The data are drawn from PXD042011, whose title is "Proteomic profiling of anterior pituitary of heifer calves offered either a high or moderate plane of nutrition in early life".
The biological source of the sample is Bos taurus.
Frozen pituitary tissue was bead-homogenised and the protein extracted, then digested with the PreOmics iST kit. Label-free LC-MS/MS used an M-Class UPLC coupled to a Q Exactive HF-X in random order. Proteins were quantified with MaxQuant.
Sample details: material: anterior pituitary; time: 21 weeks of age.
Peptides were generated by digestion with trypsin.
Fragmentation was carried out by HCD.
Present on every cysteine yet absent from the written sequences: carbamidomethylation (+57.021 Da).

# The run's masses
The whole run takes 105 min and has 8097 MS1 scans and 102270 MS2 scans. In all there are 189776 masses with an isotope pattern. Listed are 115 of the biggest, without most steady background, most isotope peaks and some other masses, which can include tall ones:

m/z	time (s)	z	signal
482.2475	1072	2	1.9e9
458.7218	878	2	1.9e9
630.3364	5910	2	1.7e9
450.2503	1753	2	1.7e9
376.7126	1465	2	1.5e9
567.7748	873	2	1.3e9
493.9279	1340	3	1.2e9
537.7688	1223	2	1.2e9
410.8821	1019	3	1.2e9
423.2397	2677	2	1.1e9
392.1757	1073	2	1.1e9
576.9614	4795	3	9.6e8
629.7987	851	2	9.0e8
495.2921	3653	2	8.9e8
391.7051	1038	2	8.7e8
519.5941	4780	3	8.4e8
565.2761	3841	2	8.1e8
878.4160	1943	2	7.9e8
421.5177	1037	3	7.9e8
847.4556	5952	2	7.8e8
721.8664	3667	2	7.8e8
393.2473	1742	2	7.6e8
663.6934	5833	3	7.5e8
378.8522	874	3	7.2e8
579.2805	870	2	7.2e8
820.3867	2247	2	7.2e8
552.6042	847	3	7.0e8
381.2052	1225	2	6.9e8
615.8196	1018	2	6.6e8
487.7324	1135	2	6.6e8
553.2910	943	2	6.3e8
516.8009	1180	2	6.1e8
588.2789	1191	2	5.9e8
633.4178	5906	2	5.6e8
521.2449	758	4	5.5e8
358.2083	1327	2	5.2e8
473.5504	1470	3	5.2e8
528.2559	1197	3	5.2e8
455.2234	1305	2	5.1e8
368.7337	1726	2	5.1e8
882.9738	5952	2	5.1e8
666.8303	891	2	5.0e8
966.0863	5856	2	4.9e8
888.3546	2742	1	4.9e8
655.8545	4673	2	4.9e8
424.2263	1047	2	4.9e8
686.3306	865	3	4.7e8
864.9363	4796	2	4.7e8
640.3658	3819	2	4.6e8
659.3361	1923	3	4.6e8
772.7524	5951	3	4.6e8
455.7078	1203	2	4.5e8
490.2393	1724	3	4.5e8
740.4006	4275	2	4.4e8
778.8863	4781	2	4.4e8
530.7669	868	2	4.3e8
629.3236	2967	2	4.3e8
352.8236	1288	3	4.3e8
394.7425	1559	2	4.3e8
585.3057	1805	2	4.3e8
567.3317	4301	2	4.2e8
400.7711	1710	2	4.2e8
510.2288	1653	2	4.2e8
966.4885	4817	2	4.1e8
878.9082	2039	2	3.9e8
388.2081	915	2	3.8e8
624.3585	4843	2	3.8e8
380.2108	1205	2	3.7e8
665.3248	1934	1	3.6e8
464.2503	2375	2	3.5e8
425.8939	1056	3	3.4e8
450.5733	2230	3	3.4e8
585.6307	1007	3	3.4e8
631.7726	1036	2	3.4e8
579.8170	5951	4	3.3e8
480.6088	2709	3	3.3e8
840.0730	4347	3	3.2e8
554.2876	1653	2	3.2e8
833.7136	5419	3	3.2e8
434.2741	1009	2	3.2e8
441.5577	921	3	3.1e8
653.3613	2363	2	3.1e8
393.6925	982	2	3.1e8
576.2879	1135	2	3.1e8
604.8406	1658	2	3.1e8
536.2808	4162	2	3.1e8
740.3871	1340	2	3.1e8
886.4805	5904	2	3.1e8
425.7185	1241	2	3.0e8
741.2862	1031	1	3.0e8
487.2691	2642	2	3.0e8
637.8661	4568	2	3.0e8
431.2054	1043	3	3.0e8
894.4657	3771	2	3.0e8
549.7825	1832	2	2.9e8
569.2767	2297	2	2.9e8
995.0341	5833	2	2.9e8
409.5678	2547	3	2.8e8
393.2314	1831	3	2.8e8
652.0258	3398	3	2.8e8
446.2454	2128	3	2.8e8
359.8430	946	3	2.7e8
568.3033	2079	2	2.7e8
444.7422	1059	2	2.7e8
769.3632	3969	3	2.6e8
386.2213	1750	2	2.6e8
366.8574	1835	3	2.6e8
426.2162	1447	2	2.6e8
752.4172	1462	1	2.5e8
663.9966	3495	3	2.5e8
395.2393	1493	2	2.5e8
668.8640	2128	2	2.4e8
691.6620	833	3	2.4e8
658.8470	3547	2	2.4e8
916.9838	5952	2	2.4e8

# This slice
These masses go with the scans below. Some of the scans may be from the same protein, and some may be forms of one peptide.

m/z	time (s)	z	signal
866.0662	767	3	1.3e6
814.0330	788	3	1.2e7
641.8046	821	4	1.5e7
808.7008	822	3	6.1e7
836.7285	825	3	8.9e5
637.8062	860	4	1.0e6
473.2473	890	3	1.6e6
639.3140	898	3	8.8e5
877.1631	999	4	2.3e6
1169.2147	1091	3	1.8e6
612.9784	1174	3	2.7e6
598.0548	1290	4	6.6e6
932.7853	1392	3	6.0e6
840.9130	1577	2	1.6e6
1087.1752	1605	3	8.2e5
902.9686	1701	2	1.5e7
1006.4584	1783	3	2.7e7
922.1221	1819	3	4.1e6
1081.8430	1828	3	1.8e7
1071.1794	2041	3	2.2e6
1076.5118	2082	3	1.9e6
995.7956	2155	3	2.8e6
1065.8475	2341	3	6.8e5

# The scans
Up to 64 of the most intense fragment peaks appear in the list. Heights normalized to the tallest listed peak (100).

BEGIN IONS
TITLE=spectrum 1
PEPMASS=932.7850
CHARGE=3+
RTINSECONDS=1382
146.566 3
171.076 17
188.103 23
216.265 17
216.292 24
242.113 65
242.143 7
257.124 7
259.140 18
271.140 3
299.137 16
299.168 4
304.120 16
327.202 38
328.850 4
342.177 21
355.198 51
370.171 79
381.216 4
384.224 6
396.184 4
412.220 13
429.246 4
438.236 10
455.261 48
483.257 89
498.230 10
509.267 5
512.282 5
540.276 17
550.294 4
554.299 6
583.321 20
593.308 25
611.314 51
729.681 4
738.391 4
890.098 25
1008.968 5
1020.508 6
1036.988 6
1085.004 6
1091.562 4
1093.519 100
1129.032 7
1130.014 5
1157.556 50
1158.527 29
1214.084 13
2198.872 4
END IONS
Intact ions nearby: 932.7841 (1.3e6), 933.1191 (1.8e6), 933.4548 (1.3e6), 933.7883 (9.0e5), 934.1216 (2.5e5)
Identified fragments: 554.299 y6 | 738.391 y8 | 1020.508 y12 | 1091.562 y13 | 1036.988 y24++ | 1093.519 y25++ | 1129.032 y26++ | 1157.556 y27++ | 1214.084 y28++ | 890.098 y31+++ | 242.113 b3 | 299.137 b4 | 370.171 b5 | 483.257 b6 | 540.276 b7 | 611.314 b8 | 1085.004 y25-NH3++ | 593.308 b8-H2O | 271.140 a4 | 342.177 a5 | 455.261 a6 | 512.282 a7 | 583.321 a8 | 171.076 int. P[+15.9949]G | 299.168 int. GAIG | 355.198 int. P[+15.9949]GAI | 396.184 int. P[+15.9949]GPAG | 412.220 int. P[+15.9949]GAIG
Shortlist:
#1 GAP[+15.9949]GAIGAP[+15.9949]GPAGANGDRGEAGPAGP[+15.9949]AGPAGPR - 25%
#2 GAP[+15.9949]GAIGAP[+15.9949]GPAGANGDRGEAGPAGPAGPAGP[+15.9949]R - 10%
Localization is not certain.
Protein: Collagen alpha-2(I) chain (COL1A2, P02465), if the peptide is right

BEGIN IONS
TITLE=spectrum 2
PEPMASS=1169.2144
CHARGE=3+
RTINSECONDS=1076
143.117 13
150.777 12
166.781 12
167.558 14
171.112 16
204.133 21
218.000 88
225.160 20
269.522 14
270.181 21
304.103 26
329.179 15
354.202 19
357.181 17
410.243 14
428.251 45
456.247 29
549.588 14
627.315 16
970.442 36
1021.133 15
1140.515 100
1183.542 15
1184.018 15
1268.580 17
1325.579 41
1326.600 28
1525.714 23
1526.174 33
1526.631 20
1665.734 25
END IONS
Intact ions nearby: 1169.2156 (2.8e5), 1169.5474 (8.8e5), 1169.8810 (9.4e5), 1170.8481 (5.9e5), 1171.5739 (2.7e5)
Identified fragments: 204.133 y2 | 970.442 y10 | 1140.515 y12 | 1268.580 y13 | 1325.579 y14 | 1184.018 y25++ | 1525.714 y33++ | 171.112 b2 | 270.181 b3 | 456.247 b5 | 1183.542 b26++ | 143.117 a2 | 428.251 a5
Shortlist:
#1 GLVGEP[+15.9949]GP[+15.9949]AGSKGESGNKGEP[+15.9949]GAVGQP[+15.9949]GPP[+15.9949]GPSGEEGK - 35%
Protein: Collagen alpha-2(I) chain (COL1A2, P02465), if the peptide is right

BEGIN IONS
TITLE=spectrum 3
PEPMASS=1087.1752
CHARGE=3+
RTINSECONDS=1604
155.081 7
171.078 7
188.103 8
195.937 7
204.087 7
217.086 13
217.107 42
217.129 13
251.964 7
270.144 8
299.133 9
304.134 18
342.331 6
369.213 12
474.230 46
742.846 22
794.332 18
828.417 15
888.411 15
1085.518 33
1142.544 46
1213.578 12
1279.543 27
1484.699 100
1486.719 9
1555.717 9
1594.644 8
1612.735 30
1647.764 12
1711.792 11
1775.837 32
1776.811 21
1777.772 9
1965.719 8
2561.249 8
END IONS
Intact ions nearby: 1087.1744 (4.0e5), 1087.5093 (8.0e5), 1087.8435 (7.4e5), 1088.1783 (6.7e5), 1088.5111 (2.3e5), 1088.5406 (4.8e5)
Identified fragments: 474.230 y4 | 828.417 y8 | 1085.518 y11 | 1142.544 y12 | 1213.578 y13 | 1484.699 y16 | 742.846 y16++ | 1555.717 y17 | 1612.735 y18 | 1711.792 y19 | 155.081 b2 | 299.133 b4 | 794.332 b9 | 1279.543 b14 | 1647.764 b18 | 1775.837 b20 | 888.411 b20++ | 171.078 int. GP[+15.9949] | 270.144 int. P[+15.9949]GV | 369.213 int. P[+15.9949]GVV
Shortlist:
#1 GPSGP[+15.9949]P[+15.9949]GPDGNKGEP[+15.9949]GVVGAP[+15.9949]GTAGP[+15.9949]SGPSGLP[+15.9949]GER - 15%
#2 GPSGPP[+15.9949]GP[+15.9949]DGNKGEP[+15.9949]GVVGAP[+15.9949]GTAGP[+15.9949]SGPSGLP[+15.9949]GER - 15%
Localization is not certain.
Protein: Collagen alpha-2(I) chain (COL1A2, P02465), if the peptide is right

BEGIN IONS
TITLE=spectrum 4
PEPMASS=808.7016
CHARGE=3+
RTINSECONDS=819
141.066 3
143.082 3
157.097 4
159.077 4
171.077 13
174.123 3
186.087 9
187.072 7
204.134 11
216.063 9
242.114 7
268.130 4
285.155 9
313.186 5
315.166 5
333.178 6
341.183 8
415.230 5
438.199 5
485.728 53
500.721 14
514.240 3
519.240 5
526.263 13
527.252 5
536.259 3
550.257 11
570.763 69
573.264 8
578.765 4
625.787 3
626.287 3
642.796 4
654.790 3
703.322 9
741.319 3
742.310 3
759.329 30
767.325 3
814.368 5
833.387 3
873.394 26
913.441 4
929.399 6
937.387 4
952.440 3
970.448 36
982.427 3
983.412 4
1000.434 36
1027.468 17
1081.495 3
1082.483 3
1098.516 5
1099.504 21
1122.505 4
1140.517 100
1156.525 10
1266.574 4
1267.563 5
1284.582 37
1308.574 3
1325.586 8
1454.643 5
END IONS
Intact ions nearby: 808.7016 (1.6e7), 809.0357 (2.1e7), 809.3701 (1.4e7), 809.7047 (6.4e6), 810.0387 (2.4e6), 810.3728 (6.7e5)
Identified fragments: 204.134 y2 | 333.178 y3 | 519.240 y5 | 703.322 y7 | 873.394 y9 | 970.448 y10 | 485.728 y10++ | 1027.468 y11 | 514.240 y11++ | 1140.517 y12 | 570.763 y12++ | 1325.586 y14 | 833.387 y18++ | 187.072 b2 | 573.264 b6 | 759.329 b8 | 929.399 b10 | 1000.434 b11 | 500.721 b11++ | 1099.504 b12 | 550.257 b12++ | 1156.525 b13 | 578.765 b13++ | 1284.582 b14 | 642.796 b14++ | 1454.643 b16 | 315.166 y3-H2O | 952.440 y10-H2O | 1122.505 y12-H2O | 625.787 y13-H2O++ | 1308.574 y14-NH3 | 654.790 y14-NH3++ | 741.319 b8-H2O | 982.427 b11-H2O | 983.412 b11-NH3 | 1081.495 b12-H2O | 1082.483 b12-NH3 | 1266.574 b14-H2O | 1267.563 b14-NH3 | 159.077 a2 | 143.082 int. P[+15.9949]G-CO | 157.097 int. VG | 171.077 int. P[+15.9949]G | 186.087 int. GQ | 242.114 int. QP[+15.9949] | 268.130 int. P[+15.9949]GP | 285.155 int. VGQ | 341.183 int. P[+15.9949]GAV | 438.199 int. P[+15.9949]GPP[+15.9949]G | 526.263 int. P[+15.9949]GAVGQ | 626.287 y13-H2O++ 13C
Shortlist:
#1 GESGNKGEP[+15.9949]GAVGQP[+15.9949]GPP[+15.9949]GPSGEEGK - 75%
Protein: Collagen alpha-2(I) chain (COL1A2, P02465), if the peptide is right

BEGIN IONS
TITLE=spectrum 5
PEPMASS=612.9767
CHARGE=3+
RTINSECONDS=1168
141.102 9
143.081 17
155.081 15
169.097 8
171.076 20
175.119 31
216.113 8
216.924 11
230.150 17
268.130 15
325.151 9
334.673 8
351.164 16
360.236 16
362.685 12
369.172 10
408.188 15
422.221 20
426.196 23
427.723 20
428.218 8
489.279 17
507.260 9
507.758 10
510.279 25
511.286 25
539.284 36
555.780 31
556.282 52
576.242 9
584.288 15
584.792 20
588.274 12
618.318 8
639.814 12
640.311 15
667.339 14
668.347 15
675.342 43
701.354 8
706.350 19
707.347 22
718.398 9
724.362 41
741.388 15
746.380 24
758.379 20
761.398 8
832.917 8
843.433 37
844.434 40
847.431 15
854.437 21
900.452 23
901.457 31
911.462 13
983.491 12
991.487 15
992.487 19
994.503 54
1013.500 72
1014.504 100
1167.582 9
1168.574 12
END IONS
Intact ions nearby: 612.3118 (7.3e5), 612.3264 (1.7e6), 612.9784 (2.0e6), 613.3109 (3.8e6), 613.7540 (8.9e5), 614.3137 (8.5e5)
Identified fragments: 175.119 y1 | 741.388 y7 | 854.437 y8 | 427.723 y8++ | 911.462 y9 | 588.274 b6 | 701.354 b7 | 758.379 b8 | 428.218 b9++ | 983.491 b11 | 724.362 y7-NH3 | 362.685 y7-NH3++
Shortlist:
#1 RGSTGEIGPAGP[+15.9949]P[+15.9949]GP[+15.9949]P[+15.9949]GLR - 40%
Protein: Collagen alpha-2(I) chain (COL1A2, P02465), if the peptide is right

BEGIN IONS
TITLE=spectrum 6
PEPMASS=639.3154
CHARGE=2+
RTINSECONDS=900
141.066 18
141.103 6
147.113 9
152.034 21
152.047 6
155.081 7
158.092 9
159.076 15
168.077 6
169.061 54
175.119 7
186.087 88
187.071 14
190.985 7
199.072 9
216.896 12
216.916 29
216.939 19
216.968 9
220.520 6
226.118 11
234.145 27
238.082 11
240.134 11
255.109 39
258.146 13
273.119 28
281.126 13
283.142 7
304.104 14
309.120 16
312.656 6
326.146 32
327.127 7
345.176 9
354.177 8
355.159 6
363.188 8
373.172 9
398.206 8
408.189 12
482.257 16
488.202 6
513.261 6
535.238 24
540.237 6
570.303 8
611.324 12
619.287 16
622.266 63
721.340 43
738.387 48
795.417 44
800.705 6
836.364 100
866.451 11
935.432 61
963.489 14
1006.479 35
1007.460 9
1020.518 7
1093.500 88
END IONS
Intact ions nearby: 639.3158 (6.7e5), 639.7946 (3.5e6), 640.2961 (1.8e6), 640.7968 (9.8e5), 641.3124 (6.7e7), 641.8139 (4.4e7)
Identified fragments: 175.119 y1 | 570.303 y6 | 738.387 y8 | 795.417 y9 | 398.206 y9++ | 866.451 y10 | 963.489 y11 | 482.257 y11++ | 1020.518 y12 | 187.071 b2 | 540.237 b7 | 158.092 y1-NH3 | 312.656 y7-NH3++ | 169.061 b2-H2O | 619.287 b8-H2O | 159.076 a2 | 226.118 int. AGP | 283.142 int. GPAG | 355.159 int. EAGP
Shortlist:
#1 GEAGPAGPAGP[+15.9949]AGPR - 35%
#2 GEAGPAGPAGPAGP[+15.9949]R - 35%
Localization is not certain.
Protein: Collagen alpha-2(I) chain (COL1A2, P02465), if the peptide is right

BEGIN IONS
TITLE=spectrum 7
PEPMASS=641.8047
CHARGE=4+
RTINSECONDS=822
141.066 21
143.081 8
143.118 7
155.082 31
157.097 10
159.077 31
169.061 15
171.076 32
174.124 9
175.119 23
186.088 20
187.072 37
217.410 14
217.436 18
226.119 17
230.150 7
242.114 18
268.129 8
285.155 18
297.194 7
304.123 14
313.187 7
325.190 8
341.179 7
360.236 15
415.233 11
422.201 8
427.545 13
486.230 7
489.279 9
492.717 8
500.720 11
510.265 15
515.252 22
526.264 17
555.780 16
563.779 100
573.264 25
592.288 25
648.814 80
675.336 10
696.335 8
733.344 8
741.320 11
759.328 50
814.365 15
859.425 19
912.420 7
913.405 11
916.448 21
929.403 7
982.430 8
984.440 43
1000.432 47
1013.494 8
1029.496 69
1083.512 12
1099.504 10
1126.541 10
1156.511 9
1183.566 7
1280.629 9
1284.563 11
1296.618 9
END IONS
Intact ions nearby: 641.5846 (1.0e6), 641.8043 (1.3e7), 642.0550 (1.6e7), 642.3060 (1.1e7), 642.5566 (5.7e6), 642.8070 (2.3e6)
Identified fragments: 175.119 y1 | 360.236 y3 | 489.279 y4 | 675.336 y6 | 859.425 y8 | 916.448 y9 | 1029.496 y10 | 515.252 y10++ | 1126.541 y11 | 563.779 y11++ | 1183.566 y12 | 592.288 y12++ | 1296.618 y13 | 648.814 y13++ | 187.072 b2 | 573.264 b6 | 759.328 b8 | 913.405 b10 | 984.440 b11 | 492.717 b11++ | 1083.512 b12 | 169.061 b2-H2O | 741.320 b8-H2O | 159.077 a2 | 143.081 int. P[+15.9949]G-CO | 155.082 int. PG | 157.097 int. VG | 171.076 int. P[+15.9949]G | 186.088 int. GQ | 226.119 int. PGA | 242.114 int. QP[+15.9949] | 268.129 int. P[+15.9949]GP | 285.155 int. VGQ | 325.190 int. PGAV | 510.265 int. PGAVGQ
Shortlist:
#1 GESGNKGEPGAVGQP[+15.9949]GPP[+15.9949]GPSGEEGKR - 50%
#2 GESGNKGEP[+15.9949]GAVGQPGPP[+15.9949]GPSGEEGKR - 20%
Localization is not certain.
Protein: Collagen alpha-2(I) chain (COL1A2, P02465), if the peptide is right

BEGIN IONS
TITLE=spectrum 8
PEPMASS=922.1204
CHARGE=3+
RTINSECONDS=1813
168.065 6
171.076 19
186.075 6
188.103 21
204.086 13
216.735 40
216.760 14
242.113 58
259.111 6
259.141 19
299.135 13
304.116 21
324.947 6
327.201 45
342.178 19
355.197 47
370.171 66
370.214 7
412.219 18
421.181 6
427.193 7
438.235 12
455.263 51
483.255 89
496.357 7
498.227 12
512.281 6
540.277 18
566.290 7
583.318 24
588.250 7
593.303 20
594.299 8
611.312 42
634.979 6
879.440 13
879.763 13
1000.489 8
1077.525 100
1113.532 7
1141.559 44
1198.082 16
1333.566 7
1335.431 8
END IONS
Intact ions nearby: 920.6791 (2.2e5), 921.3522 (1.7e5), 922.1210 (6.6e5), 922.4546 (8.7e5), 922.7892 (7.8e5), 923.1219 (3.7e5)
Identified fragments: 1000.489 y23++ | 1077.525 y25++ | 1141.559 y27++ | 879.440 y31+++ | 242.113 b3 | 299.135 b4 | 370.171 b5 | 483.255 b6 | 540.277 b7 | 611.312 b8 | 594.299 y14-NH3++ | 593.303 b8-H2O | 342.178 a5 | 455.263 a6 | 512.281 a7 | 583.318 a8 | 171.076 int. P[+15.9949]G | 355.197 int. P[+15.9949]GAI | 412.219 int. P[+15.9949]GAIG
Shortlist:
#1 GAP[+15.9949]GAIGAPGPAGANGDRGEAGPAGPAGPAGPR - 35%
Protein: Collagen alpha-2(I) chain (COL1A2, P02465), if the peptide is right

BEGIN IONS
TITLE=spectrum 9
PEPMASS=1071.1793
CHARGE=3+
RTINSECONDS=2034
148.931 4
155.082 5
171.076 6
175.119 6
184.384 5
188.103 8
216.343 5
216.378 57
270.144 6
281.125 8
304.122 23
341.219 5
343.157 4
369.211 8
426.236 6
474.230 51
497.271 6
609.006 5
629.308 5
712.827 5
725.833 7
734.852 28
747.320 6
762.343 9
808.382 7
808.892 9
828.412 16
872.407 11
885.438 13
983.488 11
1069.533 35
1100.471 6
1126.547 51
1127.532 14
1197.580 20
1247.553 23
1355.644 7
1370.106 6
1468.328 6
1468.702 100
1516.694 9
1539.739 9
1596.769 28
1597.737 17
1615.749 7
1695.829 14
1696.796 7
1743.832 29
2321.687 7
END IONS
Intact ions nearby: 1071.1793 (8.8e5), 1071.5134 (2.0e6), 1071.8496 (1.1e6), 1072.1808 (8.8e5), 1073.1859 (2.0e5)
Identified fragments: 175.119 y1 | 474.230 y4 | 828.412 y8 | 885.438 y9 | 1069.533 y11 | 1126.547 y12 | 1197.580 y13 | 1355.644 y15 | 1468.702 y16 | 734.852 y16++ | 1539.739 y17 | 1596.769 y18 | 1695.829 y19 | 155.082 b2 | 762.343 b9 | 1247.553 b14 | 1516.694 b17 | 1615.749 b18 | 808.382 b18++ | 1743.832 b20 | 872.407 b20++ | 281.125 b4-H2O | 629.308 b8-H2O | 1597.737 b18-H2O | 171.076 int. P[+15.9949]G | 270.144 int. P[+15.9949]GV | 369.211 int. P[+15.9949]GVV | 426.236 int. P[+15.9949]GVVG | 497.271 int. P[+15.9949]GVVGA
Shortlist:
#1 GPSGPPGPDGNKGEP[+15.9949]GVVGAP[+15.9949]GTAGPSGPSGLP[+15.9949]GER - 40%
Protein: Collagen alpha-2(I) chain (COL1A2, P02465), if the peptide is right

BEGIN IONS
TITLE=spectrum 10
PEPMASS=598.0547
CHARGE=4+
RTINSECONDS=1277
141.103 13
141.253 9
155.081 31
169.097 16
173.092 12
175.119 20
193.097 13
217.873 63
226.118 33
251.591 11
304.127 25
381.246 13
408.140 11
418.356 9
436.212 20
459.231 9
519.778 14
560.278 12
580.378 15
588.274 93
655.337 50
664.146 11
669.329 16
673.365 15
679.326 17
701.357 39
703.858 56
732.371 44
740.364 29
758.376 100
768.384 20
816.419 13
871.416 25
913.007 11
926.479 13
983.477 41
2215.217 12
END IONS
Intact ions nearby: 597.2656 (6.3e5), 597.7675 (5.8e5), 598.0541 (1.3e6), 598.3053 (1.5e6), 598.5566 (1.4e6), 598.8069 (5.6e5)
Identified fragments: 175.119 y1 | 655.337 y13++ | 703.858 y14++ | 732.371 y15++ | 816.419 y17++ | 459.231 b5 | 588.274 b6 | 701.357 b7 | 758.376 b8 | 926.479 b10 | 983.477 b11 | 193.097 b4-NH3++ | 740.364 b8-H2O | 560.278 a6 | 673.365 a7 | 141.103 int. PA-CO | 155.081 int. GP | 169.097 int. PA | 226.118 int. GPA
Shortlist:
#1 RGSTGEIGPAGPP[+15.9949]GPP[+15.9949]GLRGNP[+15.9949]GSR - 30%
Protein: Collagen alpha-2(I) chain (COL1A2, P02465), if the peptide is right

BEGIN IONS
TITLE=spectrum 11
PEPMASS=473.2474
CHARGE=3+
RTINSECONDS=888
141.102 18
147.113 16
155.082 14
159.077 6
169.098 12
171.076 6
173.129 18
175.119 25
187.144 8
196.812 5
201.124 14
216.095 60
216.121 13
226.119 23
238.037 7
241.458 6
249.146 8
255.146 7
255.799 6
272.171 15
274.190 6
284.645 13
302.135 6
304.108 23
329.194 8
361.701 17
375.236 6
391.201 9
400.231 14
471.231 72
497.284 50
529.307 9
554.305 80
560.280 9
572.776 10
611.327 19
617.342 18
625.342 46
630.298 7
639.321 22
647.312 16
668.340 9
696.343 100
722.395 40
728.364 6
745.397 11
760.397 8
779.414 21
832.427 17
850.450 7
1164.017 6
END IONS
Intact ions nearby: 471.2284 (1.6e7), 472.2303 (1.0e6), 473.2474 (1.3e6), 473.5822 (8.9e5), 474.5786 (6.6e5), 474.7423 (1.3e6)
Identified fragments: 175.119 y1 | 272.171 y2 | 329.194 y3 | 400.231 y4 | 497.284 y5 | 249.146 y5++ | 554.305 y6 | 625.342 y7 | 722.395 y8 | 361.701 y8++ | 779.414 y9 | 850.450 y10 | 471.231 b5 | 284.645 b6++ | 639.321 b7 | 696.343 b8 | 255.146 y2-NH3 | 611.327 a7 | 141.102 int. PA-CO | 155.082 int. GP | 169.098 int. PA | 226.119 int. AGP
Shortlist:
#1 RGEAGPAGPAGPAGPR - 99%
Protein: Collagen alpha-2(I) chain (COL1A2, P02465)

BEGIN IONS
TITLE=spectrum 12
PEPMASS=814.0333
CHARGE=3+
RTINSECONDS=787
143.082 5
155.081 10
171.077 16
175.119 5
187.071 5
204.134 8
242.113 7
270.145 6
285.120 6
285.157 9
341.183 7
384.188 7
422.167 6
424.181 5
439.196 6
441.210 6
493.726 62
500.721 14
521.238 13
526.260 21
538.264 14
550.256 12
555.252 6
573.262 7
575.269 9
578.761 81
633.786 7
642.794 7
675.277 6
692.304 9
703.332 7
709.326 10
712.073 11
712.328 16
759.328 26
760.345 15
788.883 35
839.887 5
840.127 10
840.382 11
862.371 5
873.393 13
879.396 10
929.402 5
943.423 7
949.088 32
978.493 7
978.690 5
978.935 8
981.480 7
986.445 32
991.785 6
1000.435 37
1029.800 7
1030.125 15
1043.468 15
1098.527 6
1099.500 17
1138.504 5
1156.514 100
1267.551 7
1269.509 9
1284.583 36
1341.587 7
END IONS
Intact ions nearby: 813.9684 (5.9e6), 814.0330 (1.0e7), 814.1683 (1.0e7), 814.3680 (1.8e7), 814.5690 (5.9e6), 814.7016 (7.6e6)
Identified fragments: 204.134 y2 | 703.332 y7 | 760.345 y8 | 873.393 y9 | 986.445 y10 | 493.726 y10++ | 1043.468 y11 | 1341.587 y14 | 187.071 b2 | 573.262 b6 | 759.328 b8 | 929.402 b10 | 1000.435 b11 | 500.721 b11++ | 1099.500 b12 | 550.256 b12++ | 1156.514 b13 | 578.761 b13++ | 1284.583 b14 | 642.794 b14++ | 712.328 y15-NH3++ | 555.252 b6-H2O | 1138.504 b13-H2O | 1267.551 b14-NH3 | 633.786 b14-H2O++ | 143.082 int. P[+15.9949]G-CO | 155.081 int. GP | 171.077 int. P[+15.9949]G | 242.113 int. QP[+15.9949] | 285.157 int. VGQ | 341.183 int. P[+15.9949]GAV | 526.260 int. P[+15.9949]GAVGQ
Shortlist:
#1 GESGNKGEP[+15.9949]GAVGQP[+15.9949]GP[+15.9949]P[+15.9949]GPSGEEGK - 70%
Protein: Collagen alpha-2(I) chain (COL1A2, P02465), if the peptide is right

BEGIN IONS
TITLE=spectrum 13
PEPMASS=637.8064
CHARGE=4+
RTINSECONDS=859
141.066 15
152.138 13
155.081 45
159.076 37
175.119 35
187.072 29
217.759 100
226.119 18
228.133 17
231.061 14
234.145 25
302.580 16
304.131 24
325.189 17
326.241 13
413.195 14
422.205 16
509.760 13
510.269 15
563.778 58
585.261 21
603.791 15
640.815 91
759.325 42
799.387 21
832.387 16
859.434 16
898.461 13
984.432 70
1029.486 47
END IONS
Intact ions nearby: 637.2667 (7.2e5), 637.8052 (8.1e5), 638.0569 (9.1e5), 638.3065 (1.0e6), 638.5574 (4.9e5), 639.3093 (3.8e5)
Identified fragments: 175.119 y1 | 859.434 y8 | 1029.486 y10 | 563.778 y11++ | 640.815 y13++ | 187.072 b2 | 759.325 b8 | 984.432 b11 | 159.076 a2 | 155.081 int. PG | 226.119 int. QP | 228.133 int. GAV | 325.189 int. PGAV | 422.205 int. PGPP[+15.9949]G | 510.269 int. PGAVGQ
Shortlist:
#1 GESGNKGEPGAVGQPGPP[+15.9949]GPSGEEGKR - 35%
Protein: Collagen alpha-2(I) chain (COL1A2, P02465), if the peptide is right

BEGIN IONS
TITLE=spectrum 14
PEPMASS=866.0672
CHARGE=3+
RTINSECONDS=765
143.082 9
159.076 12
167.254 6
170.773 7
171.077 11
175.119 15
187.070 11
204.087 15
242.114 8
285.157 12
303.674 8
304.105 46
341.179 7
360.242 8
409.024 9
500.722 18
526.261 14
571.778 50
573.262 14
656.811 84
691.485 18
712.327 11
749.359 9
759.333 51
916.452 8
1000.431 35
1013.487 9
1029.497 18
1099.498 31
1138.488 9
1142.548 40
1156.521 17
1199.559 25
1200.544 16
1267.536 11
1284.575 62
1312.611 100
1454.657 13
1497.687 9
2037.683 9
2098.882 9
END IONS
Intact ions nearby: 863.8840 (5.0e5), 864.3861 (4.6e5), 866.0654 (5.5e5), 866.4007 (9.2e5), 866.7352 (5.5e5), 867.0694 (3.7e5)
Identified fragments: 175.119 y1 | 360.242 y3 | 916.452 y9 | 1029.497 y10 | 1142.548 y11 | 571.778 y11++ | 1199.559 y12 | 1312.611 y13 | 656.811 y13++ | 1497.687 y15 | 749.359 y15++ | 187.070 b2 | 573.262 b6 | 759.333 b8 | 1000.431 b11 | 500.722 b11++ | 1099.498 b12 | 1156.521 b13 | 1284.575 b14 | 1454.657 b16 | 712.327 y14-NH3++ | 1267.536 b14-NH3 | 1138.488 b25-H2O++ | 159.076 a2 | 143.082 int. P[+15.9949]G-CO | 171.077 int. P[+15.9949]G | 242.114 int. QP[+15.9949] | 285.157 int. VGQ | 526.261 int. P[+15.9949]GAVGQ
Shortlist:
#1 GESGNKGEP[+15.9949]GAVGQP[+15.9949]GP[+15.9949]P[+15.9949]GPSGEEGKR - 70%
Protein: Collagen alpha-2(I) chain (COL1A2, P02465), if the peptide is right

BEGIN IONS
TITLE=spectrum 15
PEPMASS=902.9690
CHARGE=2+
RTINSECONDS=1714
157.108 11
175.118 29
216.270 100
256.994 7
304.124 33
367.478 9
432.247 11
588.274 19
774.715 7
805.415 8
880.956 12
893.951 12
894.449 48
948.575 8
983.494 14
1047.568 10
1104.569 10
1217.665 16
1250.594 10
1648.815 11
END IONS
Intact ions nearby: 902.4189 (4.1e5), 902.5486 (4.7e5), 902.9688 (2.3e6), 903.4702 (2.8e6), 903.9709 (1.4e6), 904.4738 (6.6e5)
Identified fragments: 175.118 y1 | 1047.568 y11 | 1104.569 y12 | 1217.665 y13 | 1648.815 y18 | 588.274 b6 | 983.494 b11 | 1250.594 b14 | 157.108 y1-H2O | 805.415 y8-NH3 | 893.951 p-H2O++ | 894.449 p-NH3++
Shortlist:
#1 RGSTGEIGPAGPP[+15.9949]GPP[+15.9949]GLR - 35%
Protein: Collagen alpha-2(I) chain (COL1A2, P02465), if the peptide is right

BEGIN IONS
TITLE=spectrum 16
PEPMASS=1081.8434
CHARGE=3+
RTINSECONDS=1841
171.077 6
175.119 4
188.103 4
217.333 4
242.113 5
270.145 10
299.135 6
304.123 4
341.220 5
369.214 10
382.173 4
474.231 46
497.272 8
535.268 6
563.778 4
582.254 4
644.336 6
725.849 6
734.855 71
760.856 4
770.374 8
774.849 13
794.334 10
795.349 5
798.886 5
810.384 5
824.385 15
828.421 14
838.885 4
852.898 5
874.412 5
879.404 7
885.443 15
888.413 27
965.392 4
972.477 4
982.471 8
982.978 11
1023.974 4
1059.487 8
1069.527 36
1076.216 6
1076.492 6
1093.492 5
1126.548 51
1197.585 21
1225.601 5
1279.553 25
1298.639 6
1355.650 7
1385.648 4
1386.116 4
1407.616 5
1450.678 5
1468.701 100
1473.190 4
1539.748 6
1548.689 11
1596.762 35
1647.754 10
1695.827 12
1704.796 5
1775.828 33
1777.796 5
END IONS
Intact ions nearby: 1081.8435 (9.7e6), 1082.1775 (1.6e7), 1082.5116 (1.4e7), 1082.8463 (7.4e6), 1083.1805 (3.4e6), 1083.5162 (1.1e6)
Identified fragments: 175.119 y1 | 474.231 y4 | 644.336 y6 | 828.421 y8 | 885.443 y9 | 972.477 y10 | 1069.527 y11 | 535.268 y11++ | 1126.548 y12 | 563.778 y12++ | 1197.585 y13 | 1298.639 y14 | 1355.650 y15 | 1468.701 y16 | 734.855 y16++ | 1539.748 y17 | 770.374 y17++ | 1596.762 y18 | 798.886 y18++ | 1695.827 y19 | 982.978 y22++ | 1225.601 y27++ | 1473.190 y32++ | 242.113 b3 | 299.135 b4 | 582.254 b7 | 794.334 b9 | 965.392 b11 | 1093.492 b12 | 1279.553 b14 | 1548.689 b17 | 774.849 b17++ | 1647.754 b18 | 824.385 b18++ | 1704.796 b19 | 852.898 b19++ | 1775.828 b20 | 888.413 b20++ | 1023.974 b23++ | 1059.487 b24++ | 1385.648 b32++ | 725.849 y16-H2O++ | 879.404 b20-H2O++ | 171.077 int. GP[+15.9949] | 270.145 int. P[+15.9949]GV | 369.214 int. P[+15.9949]GVV | 497.272 int. P[+15.9949]GVVGA
Shortlist:
#1 GPSGP[+15.9949]P[+15.9949]GPDGNKGEP[+15.9949]GVVGAP[+15.9949]GTAGPSGPSGLP[+15.9949]GER - 60%
#2 GPSGPP[+15.9949]GP[+15.9949]DGNKGEP[+15.9949]GVVGAP[+15.9949]GTAGPSGPSGLP[+15.9949]GER - 10%
Localization is not certain.
Protein: Collagen alpha-2(I) chain (COL1A2, P02465), if the peptide is right

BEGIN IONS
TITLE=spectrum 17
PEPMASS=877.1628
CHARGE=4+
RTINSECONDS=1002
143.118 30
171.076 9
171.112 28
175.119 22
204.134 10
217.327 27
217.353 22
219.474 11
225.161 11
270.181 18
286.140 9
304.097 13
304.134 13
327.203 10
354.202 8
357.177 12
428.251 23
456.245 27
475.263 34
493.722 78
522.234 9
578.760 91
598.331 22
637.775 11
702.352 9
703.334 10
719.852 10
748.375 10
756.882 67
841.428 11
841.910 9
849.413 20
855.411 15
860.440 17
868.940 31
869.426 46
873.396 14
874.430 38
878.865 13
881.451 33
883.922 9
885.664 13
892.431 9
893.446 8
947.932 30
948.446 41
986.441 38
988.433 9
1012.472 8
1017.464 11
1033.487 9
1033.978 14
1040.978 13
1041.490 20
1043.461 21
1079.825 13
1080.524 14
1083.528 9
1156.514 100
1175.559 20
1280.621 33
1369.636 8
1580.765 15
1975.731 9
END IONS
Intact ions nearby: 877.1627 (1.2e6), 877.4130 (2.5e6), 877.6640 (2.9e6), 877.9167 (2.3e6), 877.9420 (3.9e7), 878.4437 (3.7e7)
Identified fragments: 204.134 y2 | 703.334 y7 | 873.396 y9 | 986.441 y10 | 493.722 y10++ | 1043.461 y11 | 522.234 y11++ | 1156.514 y12 | 578.760 y12++ | 1017.464 y33+++ | 171.112 b2 | 270.181 b3 | 327.203 b4 | 456.245 b5 | 1033.487 b23++ | 1175.559 b26++ | 143.118 a2 | 428.251 a5 | 286.140 int. VGE
Shortlist:
#1 GLVGEP[+15.9949]GPAGSKGESGNKGEP[+15.9949]GAVGQP[+15.9949]GP[+15.9949]P[+15.9949]GPSGEEGK - 30%
Protein: Collagen alpha-2(I) chain (COL1A2, P02465), if the peptide is right

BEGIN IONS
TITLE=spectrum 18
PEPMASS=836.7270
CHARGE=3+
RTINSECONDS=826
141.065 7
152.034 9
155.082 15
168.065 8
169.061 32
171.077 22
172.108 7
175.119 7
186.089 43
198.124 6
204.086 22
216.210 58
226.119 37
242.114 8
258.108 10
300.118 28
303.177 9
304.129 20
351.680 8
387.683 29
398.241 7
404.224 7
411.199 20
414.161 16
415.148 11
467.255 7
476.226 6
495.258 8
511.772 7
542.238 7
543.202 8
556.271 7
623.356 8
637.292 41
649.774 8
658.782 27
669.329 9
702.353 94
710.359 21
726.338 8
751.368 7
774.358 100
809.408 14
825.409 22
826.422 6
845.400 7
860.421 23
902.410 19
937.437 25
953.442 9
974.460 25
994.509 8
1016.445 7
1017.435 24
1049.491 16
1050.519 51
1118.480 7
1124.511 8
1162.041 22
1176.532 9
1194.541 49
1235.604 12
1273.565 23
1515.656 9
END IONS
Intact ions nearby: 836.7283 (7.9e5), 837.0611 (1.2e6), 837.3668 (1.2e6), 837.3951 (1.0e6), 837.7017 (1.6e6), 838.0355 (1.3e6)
Identified fragments: 175.119 y1 | 303.177 y3 | 404.224 y4 | 702.353 y7 | 351.680 y7++ | 860.421 y9 | 974.460 y10 | 1273.565 y13 | 637.292 y13++ | 1049.491 y22++ | 1162.041 y25++ | 186.089 b2 | 411.199 b5 | 994.509 b11 | 1235.604 b14 | 169.061 b2-NH3 | 226.119 int. PGA | 242.114 int. GAP[+15.9949] | 300.118 int. GEP[+15.9949] | 398.241 int. P[+15.9949]GVK | 414.161 int. P[+15.9949]GEN | 495.258 int. PGAP[+15.9949]GV
Shortlist:
#1 GQPGAP[+15.9949]GVKGEP[+15.9949]GAP[+15.9949]GENGTP[+15.9949]GQTGAR - 35%
Protein: Collagen alpha-2(I) chain (COL1A2, P02465), if the peptide is right

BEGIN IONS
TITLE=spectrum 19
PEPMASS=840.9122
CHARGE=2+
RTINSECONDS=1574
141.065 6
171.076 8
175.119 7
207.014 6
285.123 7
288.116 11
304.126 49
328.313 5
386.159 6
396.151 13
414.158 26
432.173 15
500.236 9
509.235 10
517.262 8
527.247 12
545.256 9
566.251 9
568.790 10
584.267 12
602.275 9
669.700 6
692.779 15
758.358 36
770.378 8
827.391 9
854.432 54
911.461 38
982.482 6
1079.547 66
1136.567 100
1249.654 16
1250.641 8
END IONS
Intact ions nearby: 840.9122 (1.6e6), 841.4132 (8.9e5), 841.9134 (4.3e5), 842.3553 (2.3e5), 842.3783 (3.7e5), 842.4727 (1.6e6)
Identified fragments: no ion series assigned
Shortlist: no peptide assigned

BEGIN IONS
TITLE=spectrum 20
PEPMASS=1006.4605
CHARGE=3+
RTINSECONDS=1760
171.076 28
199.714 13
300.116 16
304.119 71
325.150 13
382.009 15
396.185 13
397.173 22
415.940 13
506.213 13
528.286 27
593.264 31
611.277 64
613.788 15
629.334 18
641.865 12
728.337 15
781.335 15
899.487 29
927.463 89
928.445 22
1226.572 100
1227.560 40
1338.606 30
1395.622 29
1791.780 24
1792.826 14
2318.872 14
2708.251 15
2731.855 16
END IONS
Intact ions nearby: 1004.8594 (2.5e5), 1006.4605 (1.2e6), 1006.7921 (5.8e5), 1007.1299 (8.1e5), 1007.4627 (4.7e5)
Identified fragments: 528.286 y6 | 629.334 y7 | 927.463 y10 | 1226.572 y13 | 613.788 y13++ | 325.150 b4 | 396.185 b5 | 611.277 b8 | 781.335 b10 | 1338.606 b15 | 1395.622 b16 | 1791.780 b20 | 593.264 b8-H2O | 171.076 int. P[+15.9949]G | 300.116 int. P[+15.9949]GE | 397.173 int. PP[+15.9949]GE
Shortlist:
#1 GPP[+15.9949]GASGAP[+15.9949]GPQGFQGPP[+15.9949]GEP[+15.9949]GEP[+15.9949]GQTGPAGAR - 25%
#2 GP[+15.9949]PGASGAP[+15.9949]GPQGFQGPP[+15.9949]GEP[+15.9949]GEP[+15.9949]GQTGPAGAR - 10%
Localization is not certain.
Protein: Collagen alpha-2(I) chain (COL1A2, P02465), if the peptide is right

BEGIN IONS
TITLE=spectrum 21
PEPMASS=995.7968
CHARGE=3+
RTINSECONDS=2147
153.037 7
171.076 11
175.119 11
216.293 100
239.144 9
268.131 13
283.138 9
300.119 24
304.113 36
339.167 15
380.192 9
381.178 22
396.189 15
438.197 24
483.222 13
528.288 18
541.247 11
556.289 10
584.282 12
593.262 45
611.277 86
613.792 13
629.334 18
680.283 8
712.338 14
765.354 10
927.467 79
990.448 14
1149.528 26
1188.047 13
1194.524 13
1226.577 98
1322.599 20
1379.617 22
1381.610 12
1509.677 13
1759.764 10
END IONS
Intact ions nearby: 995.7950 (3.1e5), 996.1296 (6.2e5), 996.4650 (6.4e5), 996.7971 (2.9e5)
Identified fragments: 175.119 y1 | 528.288 y6 | 629.334 y7 | 927.467 y10 | 1226.577 y13 | 613.792 y13++ | 1509.677 y16 | 1188.047 y25++ | 268.131 b3 | 396.189 b5 | 483.222 b6 | 611.277 b8 | 765.354 b10 | 990.448 b12 | 1322.599 b15 | 1379.617 b16 | 593.262 b8-H2O | 171.076 int. P[+15.9949]G | 283.138 int. GPQ | 300.119 int. GEP[+15.9949] | 339.167 int. PP[+15.9949]GA | 380.192 int. PGPQ | 381.178 int. PPGE | 584.282 int. PGPQGF
Shortlist:
#1 GPP[+15.9949]GASGAPGPQGFQGPPGEP[+15.9949]GEP[+15.9949]GQTGPAGAR - 30%
#2 GP[+15.9949]PGASGAPGPQGFQGPPGEP[+15.9949]GEP[+15.9949]GQTGPAGAR - 10%
Localization is not certain.
Protein: Collagen alpha-2(I) chain (COL1A2, P02465), if the peptide is right

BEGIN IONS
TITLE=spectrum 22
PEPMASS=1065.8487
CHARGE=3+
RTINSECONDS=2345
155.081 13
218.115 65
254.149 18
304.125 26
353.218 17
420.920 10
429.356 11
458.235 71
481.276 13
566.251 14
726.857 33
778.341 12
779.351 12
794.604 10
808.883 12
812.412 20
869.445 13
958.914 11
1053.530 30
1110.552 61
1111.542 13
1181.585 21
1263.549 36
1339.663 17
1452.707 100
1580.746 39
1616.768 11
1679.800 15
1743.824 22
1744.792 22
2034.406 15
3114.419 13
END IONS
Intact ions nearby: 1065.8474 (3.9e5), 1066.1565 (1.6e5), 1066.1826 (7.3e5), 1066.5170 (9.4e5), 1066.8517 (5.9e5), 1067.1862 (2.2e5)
Identified fragments: 458.235 y4 | 812.412 y8 | 869.445 y9 | 1053.530 y11 | 1110.552 y12 | 1181.585 y13 | 1339.663 y15 | 1452.707 y16 | 726.857 y16++ | 1580.746 y18 | 155.081 b2 | 566.251 b7 | 778.341 b9 | 1263.549 b14 | 1743.824 b20 | 254.149 int. PGV | 353.218 int. PGVV | 481.276 int. PGVVGA
Shortlist:
#1 GPSGPP[+15.9949]GPDGNKGEPGVVGAP[+15.9949]GTAGPSGPSGLPGER - 35%
Protein: Collagen alpha-2(I) chain (COL1A2, P02465), if the peptide is right

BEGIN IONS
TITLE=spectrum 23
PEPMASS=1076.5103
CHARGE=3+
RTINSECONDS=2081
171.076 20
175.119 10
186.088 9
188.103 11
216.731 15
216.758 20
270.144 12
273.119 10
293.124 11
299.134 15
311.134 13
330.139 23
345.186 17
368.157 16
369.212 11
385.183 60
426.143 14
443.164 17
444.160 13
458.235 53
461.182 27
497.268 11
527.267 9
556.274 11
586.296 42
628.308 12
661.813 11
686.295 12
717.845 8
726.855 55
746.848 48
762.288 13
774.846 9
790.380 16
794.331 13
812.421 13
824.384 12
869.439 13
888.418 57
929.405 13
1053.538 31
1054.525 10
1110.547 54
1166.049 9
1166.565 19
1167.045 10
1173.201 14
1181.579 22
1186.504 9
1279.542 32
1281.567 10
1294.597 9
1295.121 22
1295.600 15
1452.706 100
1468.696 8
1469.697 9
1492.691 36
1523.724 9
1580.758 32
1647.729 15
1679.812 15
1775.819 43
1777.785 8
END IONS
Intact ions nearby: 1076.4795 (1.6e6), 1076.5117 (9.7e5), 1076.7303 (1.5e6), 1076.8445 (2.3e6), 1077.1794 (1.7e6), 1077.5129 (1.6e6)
Identified fragments: 175.119 y1 | 458.235 y4 | 812.421 y8 | 869.439 y9 | 1053.538 y11 | 527.267 y11++ | 1110.547 y12 | 1181.579 y13 | 1452.706 y16 | 726.855 y16++ | 1523.724 y17 | 1580.758 y18 | 1679.812 y19 | 299.134 b4 | 794.331 b9 | 1279.542 b14 | 774.846 b17++ | 1647.729 b18 | 824.384 b18++ | 1775.819 b20 | 888.418 b20++ | 661.813 y15-NH3++ | 717.845 y16-H2O++ | 171.076 int. GP[+15.9949] | 270.144 int. P[+15.9949]GV | 369.212 int. P[+15.9949]GVV | 497.268 int. P[+15.9949]GVVGA
Shortlist:
#1 GPSGP[+15.9949]P[+15.9949]GPDGNKGEP[+15.9949]GVVGAP[+15.9949]GTAGPSGPSGLPGER - 15%
#2 GPSGPP[+15.9949]GP[+15.9949]DGNKGEP[+15.9949]GVVGAP[+15.9949]GTAGPSGPSGLPGER - 15%
#3 GP[+15.9949]SGPP[+15.9949]GPDGNKGEP[+15.9949]GVVGAP[+15.9949]GTAGPSGPSGLPGER - 10%
Localization is not certain.
Protein: Collagen alpha-2(I) chain (COL1A2, P02465), if the peptide is right

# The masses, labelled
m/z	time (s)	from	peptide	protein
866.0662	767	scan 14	GESGNKGEP[+15.9949]GAVGQP[+15.9949]GP[+15.9949]P[+15.9949]GPSGEEGKR (uncertain)	COL1A2, if the peptide is right
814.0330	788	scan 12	GESGNKGEP[+15.9949]GAVGQP[+15.9949]GP[+15.9949]P[+15.9949]GPSGEEGK (uncertain)	COL1A2, if the peptide is right
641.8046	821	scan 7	GESGNKGEPGAVGQP[+15.9949]GPP[+15.9949]GPSGEEGKR (uncertain)	COL1A2, if the peptide is right
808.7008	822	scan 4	GESGNKGEP[+15.9949]GAVGQP[+15.9949]GPP[+15.9949]GPSGEEGK (uncertain)	COL1A2, if the peptide is right
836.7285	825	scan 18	GQPGAP[+15.9949]GVKGEP[+15.9949]GAP[+15.9949]GENGTP[+15.9949]GQTGAR (only a guess)	COL1A2, if the peptide is right
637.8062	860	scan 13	GESGNKGEPGAVGQPGPP[+15.9949]GPSGEEGKR (only a guess)	COL1A2, if the peptide is right
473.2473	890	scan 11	RGEAGPAGPAGPAGPR	COL1A2
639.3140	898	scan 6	GEAGPAGPAGP[+15.9949]AGPR (only a guess)	COL1A2, if the peptide is right
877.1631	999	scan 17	GLVGEP[+15.9949]GPAGSKGESGNKGEP[+15.9949]GAVGQP[+15.9949]GP[+15.9949]P[+15.9949]GPSGEEGK (only a guess)	COL1A2, if the peptide is right
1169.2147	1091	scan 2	GLVGEP[+15.9949]GP[+15.9949]AGSKGESGNKGEP[+15.9949]GAVGQP[+15.9949]GPP[+15.9949]GPSGEEGK (only a guess)	COL1A2, if the peptide is right
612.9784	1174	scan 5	RGSTGEIGPAGP[+15.9949]P[+15.9949]GP[+15.9949]P[+15.9949]GLR (only a guess)	COL1A2, if the peptide is right
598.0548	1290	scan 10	RGSTGEIGPAGPP[+15.9949]GPP[+15.9949]GLRGNP[+15.9949]GSR (only a guess)	COL1A2, if the peptide is right
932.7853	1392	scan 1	GAP[+15.9949]GAIGAP[+15.9949]GPAGANGDRGEAGPAGP[+15.9949]AGPAGPR (only a guess)	COL1A2, if the peptide is right
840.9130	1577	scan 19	unassigned	-
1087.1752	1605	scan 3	GPSGP[+15.9949]P[+15.9949]GPDGNKGEP[+15.9949]GVVGAP[+15.9949]GTAGP[+15.9949]SGPSGLP[+15.9949]GER (only a guess)	COL1A2, if the peptide is right
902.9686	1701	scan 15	RGSTGEIGPAGPP[+15.9949]GPP[+15.9949]GLR (only a guess)	COL1A2, if the peptide is right
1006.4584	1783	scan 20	GPP[+15.9949]GASGAP[+15.9949]GPQGFQGPP[+15.9949]GEP[+15.9949]GEP[+15.9949]GQTGPAGAR (only a guess)	COL1A2, if the peptide is right
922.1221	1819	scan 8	GAP[+15.9949]GAIGAPGPAGANGDRGEAGPAGPAGPAGPR (only a guess)	COL1A2, if the peptide is right
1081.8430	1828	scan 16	GPSGP[+15.9949]P[+15.9949]GPDGNKGEP[+15.9949]GVVGAP[+15.9949]GTAGPSGPSGLP[+15.9949]GER (uncertain)	COL1A2, if the peptide is right
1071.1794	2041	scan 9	GPSGPPGPDGNKGEP[+15.9949]GVVGAP[+15.9949]GTAGPSGPSGLP[+15.9949]GER (only a guess)	COL1A2, if the peptide is right
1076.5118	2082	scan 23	GPSGP[+15.9949]P[+15.9949]GPDGNKGEP[+15.9949]GVVGAP[+15.9949]GTAGPSGPSGLPGER (only a guess)	COL1A2, if the peptide is right
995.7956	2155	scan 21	GPP[+15.9949]GASGAPGPQGFQGPPGEP[+15.9949]GEP[+15.9949]GQTGPAGAR (only a guess)	COL1A2, if the peptide is right
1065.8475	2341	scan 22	GPSGPP[+15.9949]GPDGNKGEPGVVGAP[+15.9949]GTAGPSGPSGLPGER (only a guess)	COL1A2, if the peptide is right